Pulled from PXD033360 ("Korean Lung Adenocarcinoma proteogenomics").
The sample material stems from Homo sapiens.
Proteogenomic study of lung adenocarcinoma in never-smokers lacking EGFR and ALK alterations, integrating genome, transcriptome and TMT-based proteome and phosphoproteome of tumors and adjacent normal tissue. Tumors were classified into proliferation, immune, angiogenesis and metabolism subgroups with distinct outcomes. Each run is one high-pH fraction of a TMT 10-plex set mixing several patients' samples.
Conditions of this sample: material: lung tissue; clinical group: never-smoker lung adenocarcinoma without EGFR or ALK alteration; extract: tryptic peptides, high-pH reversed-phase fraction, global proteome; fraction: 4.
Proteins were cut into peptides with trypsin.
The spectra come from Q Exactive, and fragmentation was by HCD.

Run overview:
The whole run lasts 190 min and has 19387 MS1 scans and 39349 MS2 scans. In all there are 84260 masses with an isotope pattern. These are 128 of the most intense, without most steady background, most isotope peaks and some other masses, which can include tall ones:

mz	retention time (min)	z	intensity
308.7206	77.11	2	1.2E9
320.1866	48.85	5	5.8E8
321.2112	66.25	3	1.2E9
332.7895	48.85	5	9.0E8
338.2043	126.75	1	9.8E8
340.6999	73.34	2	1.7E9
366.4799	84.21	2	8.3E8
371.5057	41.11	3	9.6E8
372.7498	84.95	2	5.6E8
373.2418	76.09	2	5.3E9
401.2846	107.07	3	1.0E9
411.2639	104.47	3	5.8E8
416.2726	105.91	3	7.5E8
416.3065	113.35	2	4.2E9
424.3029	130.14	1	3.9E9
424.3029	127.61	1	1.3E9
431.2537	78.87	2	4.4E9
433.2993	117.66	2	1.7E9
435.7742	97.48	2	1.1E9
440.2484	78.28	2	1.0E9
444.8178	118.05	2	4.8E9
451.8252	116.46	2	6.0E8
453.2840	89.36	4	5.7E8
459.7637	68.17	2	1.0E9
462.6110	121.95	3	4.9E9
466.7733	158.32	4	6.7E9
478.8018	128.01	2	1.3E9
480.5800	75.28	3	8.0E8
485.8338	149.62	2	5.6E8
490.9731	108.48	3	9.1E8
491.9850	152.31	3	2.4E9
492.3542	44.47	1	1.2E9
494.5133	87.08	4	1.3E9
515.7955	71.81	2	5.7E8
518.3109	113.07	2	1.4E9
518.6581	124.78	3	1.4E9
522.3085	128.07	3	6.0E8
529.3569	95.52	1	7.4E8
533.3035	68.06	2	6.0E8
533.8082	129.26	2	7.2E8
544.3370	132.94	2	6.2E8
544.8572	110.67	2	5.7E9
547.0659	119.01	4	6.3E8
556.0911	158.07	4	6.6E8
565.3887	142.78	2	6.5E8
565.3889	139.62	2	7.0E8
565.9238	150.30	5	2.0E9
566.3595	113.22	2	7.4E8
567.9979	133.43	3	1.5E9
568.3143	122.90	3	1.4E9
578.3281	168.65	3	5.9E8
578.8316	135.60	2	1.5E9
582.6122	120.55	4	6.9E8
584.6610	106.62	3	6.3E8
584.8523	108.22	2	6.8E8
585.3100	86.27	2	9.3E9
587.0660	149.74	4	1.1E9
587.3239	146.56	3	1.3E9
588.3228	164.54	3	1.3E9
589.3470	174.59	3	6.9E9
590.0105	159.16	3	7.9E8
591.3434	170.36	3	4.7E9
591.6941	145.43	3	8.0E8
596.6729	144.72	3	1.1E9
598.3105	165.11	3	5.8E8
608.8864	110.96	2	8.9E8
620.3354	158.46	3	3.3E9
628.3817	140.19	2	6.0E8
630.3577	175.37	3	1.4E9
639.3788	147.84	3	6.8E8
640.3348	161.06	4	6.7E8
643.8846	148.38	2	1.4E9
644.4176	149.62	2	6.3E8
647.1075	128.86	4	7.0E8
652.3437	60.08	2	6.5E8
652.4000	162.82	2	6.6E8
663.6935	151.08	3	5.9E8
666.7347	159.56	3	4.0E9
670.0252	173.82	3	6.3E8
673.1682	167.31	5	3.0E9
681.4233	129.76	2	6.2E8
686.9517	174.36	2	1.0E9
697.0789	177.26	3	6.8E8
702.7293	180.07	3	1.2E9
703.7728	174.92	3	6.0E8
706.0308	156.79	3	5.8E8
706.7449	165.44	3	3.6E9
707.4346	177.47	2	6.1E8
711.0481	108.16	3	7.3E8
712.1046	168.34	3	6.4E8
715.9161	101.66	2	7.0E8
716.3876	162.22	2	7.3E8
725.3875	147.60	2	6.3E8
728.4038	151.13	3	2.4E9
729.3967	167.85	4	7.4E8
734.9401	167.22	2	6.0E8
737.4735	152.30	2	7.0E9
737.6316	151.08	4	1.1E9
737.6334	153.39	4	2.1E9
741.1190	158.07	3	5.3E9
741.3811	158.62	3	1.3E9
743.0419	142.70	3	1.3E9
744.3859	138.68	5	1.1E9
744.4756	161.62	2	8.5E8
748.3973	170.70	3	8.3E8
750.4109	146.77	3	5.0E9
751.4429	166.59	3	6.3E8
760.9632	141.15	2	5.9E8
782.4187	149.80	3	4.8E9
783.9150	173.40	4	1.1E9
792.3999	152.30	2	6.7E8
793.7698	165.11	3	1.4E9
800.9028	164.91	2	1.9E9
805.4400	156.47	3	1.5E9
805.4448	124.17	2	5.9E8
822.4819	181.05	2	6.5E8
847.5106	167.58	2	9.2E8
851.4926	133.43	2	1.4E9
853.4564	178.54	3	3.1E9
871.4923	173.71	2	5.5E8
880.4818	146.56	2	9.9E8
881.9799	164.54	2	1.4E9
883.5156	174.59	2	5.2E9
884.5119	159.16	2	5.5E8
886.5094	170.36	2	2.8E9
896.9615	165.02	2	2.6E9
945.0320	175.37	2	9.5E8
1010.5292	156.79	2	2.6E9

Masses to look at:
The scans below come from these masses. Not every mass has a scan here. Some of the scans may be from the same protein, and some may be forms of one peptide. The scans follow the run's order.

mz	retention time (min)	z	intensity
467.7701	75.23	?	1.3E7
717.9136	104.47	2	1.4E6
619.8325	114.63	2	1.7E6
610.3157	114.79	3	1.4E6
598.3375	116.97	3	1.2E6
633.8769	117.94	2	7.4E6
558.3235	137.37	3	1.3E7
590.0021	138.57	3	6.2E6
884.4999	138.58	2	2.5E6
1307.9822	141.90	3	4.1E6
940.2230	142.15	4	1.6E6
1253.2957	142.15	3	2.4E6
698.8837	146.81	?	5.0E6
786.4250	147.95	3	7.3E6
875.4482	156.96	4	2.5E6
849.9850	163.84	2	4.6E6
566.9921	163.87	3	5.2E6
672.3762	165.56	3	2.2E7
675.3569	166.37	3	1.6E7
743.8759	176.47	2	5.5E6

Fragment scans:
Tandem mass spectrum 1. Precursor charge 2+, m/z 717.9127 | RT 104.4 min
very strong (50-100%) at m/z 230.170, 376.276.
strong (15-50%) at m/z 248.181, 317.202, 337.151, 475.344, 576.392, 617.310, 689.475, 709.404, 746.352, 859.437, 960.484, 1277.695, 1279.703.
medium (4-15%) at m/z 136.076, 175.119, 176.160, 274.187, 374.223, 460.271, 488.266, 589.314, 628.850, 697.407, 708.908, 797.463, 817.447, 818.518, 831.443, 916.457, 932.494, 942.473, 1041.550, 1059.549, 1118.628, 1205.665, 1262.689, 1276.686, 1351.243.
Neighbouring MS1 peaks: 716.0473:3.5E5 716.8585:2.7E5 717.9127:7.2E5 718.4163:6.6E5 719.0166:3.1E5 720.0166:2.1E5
Peak labels: 230.170 is intact tag, 317.202 is b1, 374.223 is b2, 376.276 is y1, 460.271 is a3, 475.344 is y2, 488.266 is b3, 576.392 is y3, 589.314 is a4, 617.310 is b4, 689.475 is y4, 708.908 is p-18(2+), 709.404 is p-17(2+), 746.352 is b5, 818.518 is y5, 831.443 is a6, 859.437 is b6, 932.494 is a7, 942.473 is b7-18, 960.484 is b7, 1041.550 is b8-18, 1059.549 is b8, 1118.628 is y8
Proposed peptides:
1. (tmt)-SGNEELTVK(tmt) (99%)
From: Endoplasmin (HSP90B1, P14625)

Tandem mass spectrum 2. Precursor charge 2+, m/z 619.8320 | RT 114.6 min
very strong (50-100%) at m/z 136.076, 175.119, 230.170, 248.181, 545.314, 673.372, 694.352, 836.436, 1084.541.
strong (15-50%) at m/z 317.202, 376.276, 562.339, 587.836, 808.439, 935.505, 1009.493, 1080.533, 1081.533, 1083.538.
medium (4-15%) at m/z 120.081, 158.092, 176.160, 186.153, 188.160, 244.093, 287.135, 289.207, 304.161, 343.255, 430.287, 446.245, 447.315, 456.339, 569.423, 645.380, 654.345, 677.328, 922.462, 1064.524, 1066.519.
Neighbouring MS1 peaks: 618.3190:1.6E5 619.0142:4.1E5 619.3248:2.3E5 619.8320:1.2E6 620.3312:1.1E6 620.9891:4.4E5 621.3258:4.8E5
Peak labels: 136.076 is imm Y, 158.092 is y1-17, 175.119 is y1, 230.170 is intact tag, 244.093 is internal-DQ, 287.135 is y2-17, 289.207 is a1, 304.161 is y2, 317.202 is b1, 430.287 is b2, 545.314 is b3, 645.380 is a4, 673.372 is b4, 677.328 is y5-17, 694.352 is y5, 808.439 is a5, 836.436 is b5, 922.462 is y7, 935.505 is b6
Proposed peptides:
1. (tmt)-SLDQYVER (99%)
From: Endoplasmin (HSP90B1, P14625)

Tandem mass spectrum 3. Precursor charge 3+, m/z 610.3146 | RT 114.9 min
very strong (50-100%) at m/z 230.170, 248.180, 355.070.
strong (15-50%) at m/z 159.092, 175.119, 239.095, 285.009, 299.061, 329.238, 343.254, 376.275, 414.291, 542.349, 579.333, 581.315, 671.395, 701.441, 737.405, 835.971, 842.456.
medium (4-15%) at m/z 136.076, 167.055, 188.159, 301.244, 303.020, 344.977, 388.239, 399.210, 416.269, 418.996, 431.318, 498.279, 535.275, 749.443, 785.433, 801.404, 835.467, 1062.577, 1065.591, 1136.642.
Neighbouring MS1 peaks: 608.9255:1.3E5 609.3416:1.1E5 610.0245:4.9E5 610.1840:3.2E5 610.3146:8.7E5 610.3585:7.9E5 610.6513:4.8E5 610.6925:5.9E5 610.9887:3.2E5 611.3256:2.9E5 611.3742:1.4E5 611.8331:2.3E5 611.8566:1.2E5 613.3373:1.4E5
Peak labels: 159.092 is imm W, 175.119 is y1, 230.170 is intact tag, 343.254 is b1, 399.210 is y3, 414.291 is b2, 498.279 is y4, 542.349 is b3, 581.315 is y5-64, 671.395 is b4, 737.405 is y7-64, 785.433 is b5, 801.404 is y7, 842.456 is b6
Proposed peptides:
1. (tmt)-LAQENGWGVM(ox)VSHR (99%)
From: Gamma-enolase (ENO2, P09104)

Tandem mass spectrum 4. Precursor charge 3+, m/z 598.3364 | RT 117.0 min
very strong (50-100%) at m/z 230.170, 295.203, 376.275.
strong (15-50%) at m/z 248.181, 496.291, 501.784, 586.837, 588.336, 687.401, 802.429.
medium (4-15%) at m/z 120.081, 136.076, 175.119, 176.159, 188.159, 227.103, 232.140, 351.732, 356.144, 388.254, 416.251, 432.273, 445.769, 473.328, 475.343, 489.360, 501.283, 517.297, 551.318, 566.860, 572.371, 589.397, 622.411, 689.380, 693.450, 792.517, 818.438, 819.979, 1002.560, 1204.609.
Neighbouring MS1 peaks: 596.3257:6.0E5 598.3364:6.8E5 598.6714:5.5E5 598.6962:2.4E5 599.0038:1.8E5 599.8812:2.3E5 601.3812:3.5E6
Peak labels: 230.170 is intact tag, 295.203 is y3(2+), 376.275 is y1, 388.254 is a1, 416.251 is b1, 445.769 is y6(2+), 496.291 is y7(2+), 517.297 is b2, 572.371 is y3-17, 588.336 is b3, 589.397 is y3, 687.401 is b4, 689.380 is y11(2+), 802.429 is b5, 1204.609 is b9
Proposed peptides:
1. (tmt)-WTAVDTSVDGRK(tmt) (99%)
From: Cation-independent mannose-6-phosphate receptor (IGF2R, P11717)

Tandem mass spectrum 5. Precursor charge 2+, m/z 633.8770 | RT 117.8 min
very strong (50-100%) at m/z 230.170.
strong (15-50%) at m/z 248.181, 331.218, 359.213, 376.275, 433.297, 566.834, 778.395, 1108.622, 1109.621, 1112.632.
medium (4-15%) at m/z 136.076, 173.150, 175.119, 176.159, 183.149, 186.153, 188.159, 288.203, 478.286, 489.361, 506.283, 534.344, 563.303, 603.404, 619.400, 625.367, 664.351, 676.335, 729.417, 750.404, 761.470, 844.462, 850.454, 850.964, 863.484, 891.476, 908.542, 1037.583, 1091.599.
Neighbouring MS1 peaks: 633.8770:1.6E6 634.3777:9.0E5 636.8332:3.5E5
Peak labels: 230.170 is intact tag, 331.218 is a1, 359.213 is b1, 376.275 is y1, 478.286 is a2, 489.361 is y2, 506.283 is b2, 563.303 is b3, 603.404 is y3, 625.367 is p-17(2+), 664.351 is b4, 750.404 is a5, 761.470 is y5, 778.395 is b5, 863.484 is a6, 891.476 is b6, 908.542 is y6
Proposed peptides:
1. (tmt)-EFGTNIK(tmt) (99%)
From: Endoplasmin (HSP90B1, P14625) (or a close relative)

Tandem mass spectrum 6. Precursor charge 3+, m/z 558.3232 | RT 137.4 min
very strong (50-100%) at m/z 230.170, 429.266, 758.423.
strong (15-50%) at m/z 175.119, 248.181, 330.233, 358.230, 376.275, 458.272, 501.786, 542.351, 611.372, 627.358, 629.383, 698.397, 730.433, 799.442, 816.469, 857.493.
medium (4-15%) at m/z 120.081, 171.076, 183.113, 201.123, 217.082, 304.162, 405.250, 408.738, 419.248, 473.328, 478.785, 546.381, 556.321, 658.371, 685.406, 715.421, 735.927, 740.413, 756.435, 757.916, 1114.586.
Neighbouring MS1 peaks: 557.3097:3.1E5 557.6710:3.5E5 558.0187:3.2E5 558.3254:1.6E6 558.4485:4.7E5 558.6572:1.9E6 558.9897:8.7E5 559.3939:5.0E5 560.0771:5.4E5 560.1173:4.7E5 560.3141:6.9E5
Peak labels: 175.119 is y1, 183.113 is internal-LS-18, 201.123 is internal-LS, 217.082 is internal-SE, 230.170 is intact tag, 304.162 is y2, 330.233 is a1, 358.230 is b1, 408.738 is y7(2+), 429.266 is b2, 458.272 is y8(2+), 542.351 is b3, 556.321 is y4-17, 611.372 is b4-18, 627.358 is y5-17, 629.383 is b4, 658.371 is y12(2+), 685.406 is b11(2+), 698.397 is y6-17, 715.421 is y6, 730.433 is a5, 740.413 is b5-18, 758.423 is b5, 799.442 is y7-17, 816.469 is y7, 857.493 is b6, 1114.586 is y10-17
Proposed peptides:
1. (tmt)-QALSEVTAALRER (99%)
From: Stromal interaction molecule 1 (STIM1, Q13586)

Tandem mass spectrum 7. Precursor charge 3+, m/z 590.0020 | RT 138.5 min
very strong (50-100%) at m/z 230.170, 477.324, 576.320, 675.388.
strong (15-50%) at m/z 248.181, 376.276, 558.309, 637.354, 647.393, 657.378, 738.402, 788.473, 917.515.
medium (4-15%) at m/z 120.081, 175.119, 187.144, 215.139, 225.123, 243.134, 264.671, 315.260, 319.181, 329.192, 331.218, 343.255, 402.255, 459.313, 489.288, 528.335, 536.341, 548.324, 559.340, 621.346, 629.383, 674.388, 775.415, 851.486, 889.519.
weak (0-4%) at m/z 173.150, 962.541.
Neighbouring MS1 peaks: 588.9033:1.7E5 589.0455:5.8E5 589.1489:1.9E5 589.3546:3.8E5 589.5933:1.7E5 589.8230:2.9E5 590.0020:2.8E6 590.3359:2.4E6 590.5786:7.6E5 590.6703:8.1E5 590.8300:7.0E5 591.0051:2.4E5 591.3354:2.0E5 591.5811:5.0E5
Peak labels: 187.144 is internal-LT-28, 215.139 is internal-LT, 225.123 is internal-IE-18, 230.170 is intact tag, 243.134 is internal-IE, 319.181 is y3(2+), 331.218 is b1, 376.276 is y1, 402.255 is b2, 459.313 is y2-18, 477.324 is y2, 489.288 is b3, 548.324 is a4, 558.309 is b4-18, 576.320 is b4, 637.354 is y3, 647.393 is a5, 657.378 is b5-18, 675.388 is b5, 738.402 is y4, 788.473 is b6, 851.486 is y5, 889.519 is a7, 917.515 is b7
Proposed peptides:
1. (tmt)-TASSVIELTC(cam)TK(tmt) (99%)
From: Cation-independent mannose-6-phosphate receptor (IGF2R, P11717)

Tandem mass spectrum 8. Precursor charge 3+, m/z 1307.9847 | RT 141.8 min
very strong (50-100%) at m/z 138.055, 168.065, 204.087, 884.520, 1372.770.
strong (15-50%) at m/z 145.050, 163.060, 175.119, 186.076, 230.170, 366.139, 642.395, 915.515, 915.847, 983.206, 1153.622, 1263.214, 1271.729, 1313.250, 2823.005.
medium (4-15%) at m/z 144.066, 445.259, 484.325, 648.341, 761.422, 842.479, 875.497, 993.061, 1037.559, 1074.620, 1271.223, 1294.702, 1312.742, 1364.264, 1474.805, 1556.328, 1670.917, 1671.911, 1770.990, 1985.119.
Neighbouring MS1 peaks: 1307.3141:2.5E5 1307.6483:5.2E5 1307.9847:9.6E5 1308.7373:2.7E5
Peak labels: 138.055 is oxonium HexNAc fragment, 144.066 is oxonium HexNAc fragment, 168.065 is oxonium HexNAc-2H2O, 175.119 is y1, 186.076 is oxonium HexNAc-H2O, 204.087 is oxonium HexNAc, 230.170 is intact tag, 366.139 is oxonium HexHexNAc, 445.259 is b2, 484.325 is y4, 642.395 is y6, 884.520 is y8, 915.515 is Y1(3+), 915.847 is Y1(3+) 13C, 983.206 is Y2(3+), 1153.622 is y11, 1271.223 is Y0(2+), 1271.729 is Y0(2+) 13C, 1372.770 is Y1(2+), 1670.917 is y13, 1671.911 is y13 13C
Proposed peptides:
1. (tmt)-TN(HexNAc2Hex6)ITLVC(cam)K(tmt)PGDLESAPVLR isolated at M+2 (90%)
From: Cation-independent mannose-6-phosphate receptor (IGF2R, P11717)

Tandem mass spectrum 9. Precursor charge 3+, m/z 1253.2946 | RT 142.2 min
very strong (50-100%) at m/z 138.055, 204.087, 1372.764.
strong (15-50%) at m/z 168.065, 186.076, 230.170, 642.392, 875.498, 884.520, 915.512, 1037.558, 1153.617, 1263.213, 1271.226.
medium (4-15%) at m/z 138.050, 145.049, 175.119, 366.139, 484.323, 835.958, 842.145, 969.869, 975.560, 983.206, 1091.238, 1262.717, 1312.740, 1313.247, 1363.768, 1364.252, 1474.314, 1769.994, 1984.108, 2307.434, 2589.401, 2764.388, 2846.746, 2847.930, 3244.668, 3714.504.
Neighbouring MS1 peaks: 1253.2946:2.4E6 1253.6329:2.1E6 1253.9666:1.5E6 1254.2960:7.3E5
Peak labels: 138.055 is oxonium HexNAc fragment, 168.065 is oxonium HexNAc-2H2O, 175.119 is y1, 186.076 is oxonium HexNAc-H2O, 204.087 is oxonium HexNAc, 230.170 is intact tag, 366.139 is oxonium HexHexNAc, 484.323 is y4, 642.392 is y6, 835.958 is y13(2+), 884.520 is y8, 915.512 is Y1(3+), 983.206 is Y2(3+), 1091.238 is Y4(3+), 1153.617 is y11, 1271.226 is Y0(2+), 1372.764 is Y1(2+), 1474.314 is Y2(2+), 1984.108 is y16
Proposed peptides:
1. (tmt)-TN(HexNAc2Hex5)ITLVC(cam)K(tmt)PGDLESAPVLR (90%)
From: Cation-independent mannose-6-phosphate receptor (IGF2R, P11717)

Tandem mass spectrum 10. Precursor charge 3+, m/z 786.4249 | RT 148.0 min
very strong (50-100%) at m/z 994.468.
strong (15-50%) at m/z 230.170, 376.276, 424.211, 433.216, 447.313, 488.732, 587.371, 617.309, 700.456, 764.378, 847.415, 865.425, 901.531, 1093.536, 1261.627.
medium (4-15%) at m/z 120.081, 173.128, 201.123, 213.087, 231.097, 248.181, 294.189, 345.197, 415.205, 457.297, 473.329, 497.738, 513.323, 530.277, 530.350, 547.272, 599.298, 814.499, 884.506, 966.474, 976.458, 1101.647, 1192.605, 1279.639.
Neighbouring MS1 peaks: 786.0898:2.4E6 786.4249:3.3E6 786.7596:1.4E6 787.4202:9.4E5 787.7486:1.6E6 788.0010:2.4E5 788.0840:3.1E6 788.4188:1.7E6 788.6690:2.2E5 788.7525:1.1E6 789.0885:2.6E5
Peak labels: 120.081 is imm F, 173.128 is internal-SI-28, 201.123 is internal-SI, 213.087 is internal-TE-18, 230.170 is intact tag, 231.097 is internal-TE, 345.197 is b1, 376.276 is y1, 447.313 is y2, 530.277 is b3, 530.350 is y3-64, 587.371 is y4-64, 599.298 is b4-18, 617.309 is b4, 700.456 is y5-64, 764.378 is b5, 814.499 is y6-64, 847.415 is b6-18, 865.425 is b6, 901.531 is y7-64, 966.474 is a7, 976.458 is b7-18, 994.468 is b7, 1093.536 is b8, 1101.647 is y9-64, 1192.605 is b9, 1261.627 is b10-18, 1279.639 is b10
Proposed peptides:
1. (tmt)-DQGSFTEVVSISNLGM(ox)AK(tmt) (90%)
From: Cation-independent mannose-6-phosphate receptor (IGF2R, P11717)

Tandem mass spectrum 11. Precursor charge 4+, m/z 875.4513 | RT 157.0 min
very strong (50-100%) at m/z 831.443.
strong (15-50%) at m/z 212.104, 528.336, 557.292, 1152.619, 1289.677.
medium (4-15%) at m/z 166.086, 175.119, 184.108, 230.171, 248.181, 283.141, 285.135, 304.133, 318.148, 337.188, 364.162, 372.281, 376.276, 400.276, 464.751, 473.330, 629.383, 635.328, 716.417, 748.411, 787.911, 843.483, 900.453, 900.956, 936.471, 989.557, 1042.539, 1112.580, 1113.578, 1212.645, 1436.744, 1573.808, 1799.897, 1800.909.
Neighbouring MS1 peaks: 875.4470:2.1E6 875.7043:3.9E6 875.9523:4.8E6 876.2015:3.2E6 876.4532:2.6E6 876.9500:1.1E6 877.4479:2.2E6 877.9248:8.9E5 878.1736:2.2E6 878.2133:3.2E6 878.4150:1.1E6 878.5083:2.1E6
Peak labels: 175.119 is y1, 184.108 is internal-PN-28, 212.104 is internal-PN, 230.171 is intact tag, 283.141 is internal-PNA, 285.135 is internal-HF, 304.133 is internal-VM(ox)G, 318.148 is internal-M(ox)GL, 364.162 is internal-PEH, 372.281 is a2, 400.276 is b2, 528.336 is b3, 629.383 is b4, 635.328 is y5, 716.417 is b5, 748.411 is y6, 831.443 is b6, 900.453 is y14(2+), 900.956 is y14(2+) 13C, 989.557 is y8, 1042.539 is b8, 1113.578 is b9, 1152.619 is y9, 1212.645 is b10, 1289.677 is y10, 1436.744 is y11, 1573.808 is y12, 1799.897 is y14, 1800.909 is y14 13C
Proposed peptides:
1. (tmt)-GIQTSDPNAVVM(ox)GLAPEHFHYQILNQAFR (99%)
From: Haloacid dehalogenase-like hydrolase domain-containing protein 2 (HDHD2, Q9H0R4)

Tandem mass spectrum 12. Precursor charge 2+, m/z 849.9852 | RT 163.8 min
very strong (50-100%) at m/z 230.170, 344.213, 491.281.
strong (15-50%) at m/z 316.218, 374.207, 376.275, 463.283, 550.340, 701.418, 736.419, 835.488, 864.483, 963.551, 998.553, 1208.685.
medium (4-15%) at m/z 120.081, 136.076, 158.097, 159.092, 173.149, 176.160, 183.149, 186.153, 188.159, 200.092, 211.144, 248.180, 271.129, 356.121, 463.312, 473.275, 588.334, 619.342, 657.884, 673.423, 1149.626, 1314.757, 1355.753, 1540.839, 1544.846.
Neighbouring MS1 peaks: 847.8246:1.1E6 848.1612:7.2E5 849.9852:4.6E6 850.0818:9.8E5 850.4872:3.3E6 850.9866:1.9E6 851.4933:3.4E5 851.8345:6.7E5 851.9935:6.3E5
Peak labels: 120.081 is imm F, 136.076 is imm Y, 159.092 is imm W, 183.149 is internal-PI-28, 211.144 is internal-PI, 230.170 is intact tag, 316.218 is a1, 344.213 is b1, 374.207 is internal-PIY, 376.275 is y1, 463.283 is a2, 463.312 is y2, 473.275 is b2-18, 491.281 is b2, 550.340 is y3, 588.334 is b3, 673.423 is a4, 701.418 is b4, 736.419 is y4, 835.488 is y5, 864.483 is b5, 963.551 is b6, 998.553 is y6, 1149.626 is b7, 1208.685 is y8, 1355.753 is y9
Proposed peptides:
1. (tmt)-NFPIYVWSSK(tmt) (99%)
From: Endoplasmin (HSP90B1, P14625)

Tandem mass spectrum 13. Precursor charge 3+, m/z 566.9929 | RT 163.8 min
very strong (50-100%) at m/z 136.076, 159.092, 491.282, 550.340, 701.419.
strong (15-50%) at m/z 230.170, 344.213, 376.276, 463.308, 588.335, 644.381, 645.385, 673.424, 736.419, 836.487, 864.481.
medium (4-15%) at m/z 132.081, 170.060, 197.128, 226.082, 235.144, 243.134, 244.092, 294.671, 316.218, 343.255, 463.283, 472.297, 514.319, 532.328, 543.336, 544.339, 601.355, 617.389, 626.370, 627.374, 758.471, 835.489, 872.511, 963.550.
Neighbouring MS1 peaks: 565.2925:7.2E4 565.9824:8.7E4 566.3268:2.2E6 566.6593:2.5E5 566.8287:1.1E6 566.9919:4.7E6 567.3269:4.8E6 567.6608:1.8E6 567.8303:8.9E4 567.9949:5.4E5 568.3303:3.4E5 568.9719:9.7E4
The same neutral mass as scan 12, at another charge and at about the same time. Recurring here: that scan's b4, b5, b6, y1, y2, y3, y4 and y5.
Peak labels: 136.076 is imm Y, 159.092 is imm W, 230.170 is intact tag, 316.218 is a1, 344.213 is b1, 376.276 is y1, 463.283 is a2, 463.308 is y2, 491.282 is b2, 532.328 is y3-18, 550.340 is y3, 588.335 is b3, 673.424 is a4, 701.419 is b4, 736.419 is y4, 835.489 is y5, 836.487 is a5, 864.481 is b5, 963.550 is b6
Proposed peptides:
1. (tmt)-NFPIYVWSSK(tmt) (99%)
From: Endoplasmin (HSP90B1, P14625)

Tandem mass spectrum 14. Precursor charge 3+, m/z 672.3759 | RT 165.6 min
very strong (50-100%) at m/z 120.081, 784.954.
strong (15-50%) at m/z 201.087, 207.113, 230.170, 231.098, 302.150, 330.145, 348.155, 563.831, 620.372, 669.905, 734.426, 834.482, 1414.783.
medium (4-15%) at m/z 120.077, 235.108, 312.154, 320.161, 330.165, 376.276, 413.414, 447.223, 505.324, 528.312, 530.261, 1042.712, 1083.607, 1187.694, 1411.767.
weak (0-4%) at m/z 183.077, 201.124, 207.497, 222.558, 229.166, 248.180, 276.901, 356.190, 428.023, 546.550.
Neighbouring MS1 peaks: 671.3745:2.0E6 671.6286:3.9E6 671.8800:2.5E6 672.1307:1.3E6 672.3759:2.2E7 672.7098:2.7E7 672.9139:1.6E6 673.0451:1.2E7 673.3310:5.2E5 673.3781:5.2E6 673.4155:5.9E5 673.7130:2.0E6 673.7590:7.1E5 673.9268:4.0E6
Peak labels: 120.081 is imm F, 183.077 is b2-18, 201.087 is b2, 201.124 is internal-VT, 207.113 is internal-SF-28, 230.170 is intact tag, 231.098 is internal-TE, 235.108 is internal-SF, 312.154 is internal-VTE-18, 320.161 is a3, 330.145 is b3-18, 330.165 is internal-VTE, 348.155 is b3, 376.276 is y1, 447.223 is b4, 528.312 is y7(2+), 530.261 is b5-18, 563.831 is y8(2+), 620.372 is y9(2+), 669.905 is y10(2+), 734.426 is y11(2+), 784.954 is y12(2+), 834.482 is y13(2+)
Proposed peptides:
1. (ac)-ASFVTEVLAHSGRLEK(tmt) (99%)
From: Centromere/kinetochore protein zw10 homolog (ZW10, O43264)

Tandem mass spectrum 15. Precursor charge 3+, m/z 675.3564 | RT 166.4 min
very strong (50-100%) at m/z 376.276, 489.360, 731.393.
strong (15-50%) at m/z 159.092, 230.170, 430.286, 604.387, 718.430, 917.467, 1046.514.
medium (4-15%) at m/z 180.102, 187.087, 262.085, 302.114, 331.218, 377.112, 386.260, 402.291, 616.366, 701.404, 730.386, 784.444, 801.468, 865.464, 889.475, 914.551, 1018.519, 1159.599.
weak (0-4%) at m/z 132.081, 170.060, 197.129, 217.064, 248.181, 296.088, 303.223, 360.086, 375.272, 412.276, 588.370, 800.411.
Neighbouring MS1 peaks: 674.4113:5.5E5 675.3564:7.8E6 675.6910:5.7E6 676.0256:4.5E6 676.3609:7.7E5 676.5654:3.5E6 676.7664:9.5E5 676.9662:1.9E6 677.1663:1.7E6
Peak labels: 159.092 is imm W, 230.170 is intact tag, 262.085 is internal-M(ox)N, 302.114 is internal-WD, 303.223 is a1, 331.218 is b1, 376.276 is y1, 377.112 is internal-M(ox)ND, 402.291 is a2, 412.276 is b2-18, 430.286 is b2, 489.360 is y2, 588.370 is a3, 604.387 is y3, 616.366 is b3, 701.404 is y4-17, 718.430 is y4, 731.393 is b4, 801.468 is y5-64, 865.464 is y5, 889.475 is a5, 914.551 is y6-64, 917.467 is b5, 1018.519 is a6, 1046.514 is b6, 1159.599 is b7
Proposed peptides:
1. (tmt)-TVWDWELM(ox)NDIK(tmt) (99%)
From: Endoplasmin (HSP90B1, P14625)

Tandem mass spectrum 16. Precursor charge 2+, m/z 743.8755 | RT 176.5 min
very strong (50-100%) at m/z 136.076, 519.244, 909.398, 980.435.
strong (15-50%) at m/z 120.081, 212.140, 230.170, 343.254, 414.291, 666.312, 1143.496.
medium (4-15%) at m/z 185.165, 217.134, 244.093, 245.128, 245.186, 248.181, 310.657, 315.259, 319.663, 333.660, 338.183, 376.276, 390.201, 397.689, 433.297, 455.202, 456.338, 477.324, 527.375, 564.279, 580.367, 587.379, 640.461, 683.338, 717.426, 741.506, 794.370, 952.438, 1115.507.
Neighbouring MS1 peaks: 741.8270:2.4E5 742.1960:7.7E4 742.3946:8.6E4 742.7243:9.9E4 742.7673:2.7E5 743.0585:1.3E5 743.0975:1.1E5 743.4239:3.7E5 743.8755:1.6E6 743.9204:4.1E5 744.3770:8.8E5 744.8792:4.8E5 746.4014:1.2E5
Peak labels: 120.081 is imm F, 136.076 is imm Y, 230.170 is intact tag, 244.093 is internal-QD, 245.186 is y2, 390.201 is b1, 519.244 is b2, 666.312 is b3, 794.370 is b4, 909.398 is b5, 952.438 is a6, 980.435 is b6, 1115.507 is a7, 1143.496 is b7
Proposed peptides:
1. (tmt)-C(cam)EFQDAYVLL (99%)
From: 60 kDa heat shock protein, mitochondrial (HSPD1, P10809)

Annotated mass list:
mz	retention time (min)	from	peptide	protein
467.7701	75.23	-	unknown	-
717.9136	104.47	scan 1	(tmt)-SGNEELTVK(tmt)	HSP90B1
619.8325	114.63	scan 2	(tmt)-SLDQYVER	HSP90B1
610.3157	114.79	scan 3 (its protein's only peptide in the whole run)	(tmt)-LAQENGWGVM(ox)VSHR	ENO2 (rests on one peptide)
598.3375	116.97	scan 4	(tmt)-WTAVDTSVDGRK(tmt)	IGF2R
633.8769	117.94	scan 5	(tmt)-EFGTNIK(tmt)	HSP90B1 (or a close relative)
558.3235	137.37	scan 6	(tmt)-QALSEVTAALRER	STIM1
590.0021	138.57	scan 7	(tmt)-TASSVIELTC(cam)TK(tmt)	IGF2R
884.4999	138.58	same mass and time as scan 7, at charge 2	(tmt)-TASSVIELTC(cam)TK(tmt)	IGF2R
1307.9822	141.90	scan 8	(tmt)-TN(HexNAc2Hex6)ITLVC(cam)K(tmt)PGDLESAPVLR isolated at M+2	IGF2R
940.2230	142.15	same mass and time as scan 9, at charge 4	(tmt)-TN(HexNAc2Hex5)ITLVC(cam)K(tmt)PGDLESAPVLR	IGF2R
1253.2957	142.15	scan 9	(tmt)-TN(HexNAc2Hex5)ITLVC(cam)K(tmt)PGDLESAPVLR	IGF2R
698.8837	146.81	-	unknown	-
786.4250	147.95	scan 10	(tmt)-DQGSFTEVVSISNLGM(ox)AK(tmt)	IGF2R
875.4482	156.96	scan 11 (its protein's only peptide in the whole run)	(tmt)-GIQTSDPNAVVM(ox)GLAPEHFHYQILNQAFR	HDHD2 (rests on one peptide)
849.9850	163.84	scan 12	(tmt)-NFPIYVWSSK(tmt)	HSP90B1
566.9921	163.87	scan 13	(tmt)-NFPIYVWSSK(tmt)	HSP90B1
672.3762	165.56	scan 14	(ac)-ASFVTEVLAHSGRLEK(tmt)	ZW10
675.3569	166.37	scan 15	(tmt)-TVWDWELM(ox)NDIK(tmt)	HSP90B1
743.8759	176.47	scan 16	(tmt)-C(cam)EFQDAYVLL	HSPD1

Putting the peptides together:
- Scans 1, 2, 5, 12, 13 and 15: 5 peptides of Endoplasmin (HSP90B1, P14625). These scans cover residues 127-135, 276-285, 329-340, 487-493 and 523-530 of its 803 residues. 1 of the peptides could also come from a close relative.
- Scans 4, 7, 8, 9 and 10: 4 peptides of Cation-independent mannose-6-phosphate receptor (IGF2R, P11717). These scans cover residues 580-598, 837-854, 1106-1117 and 2087-2098 of its 2491 residues.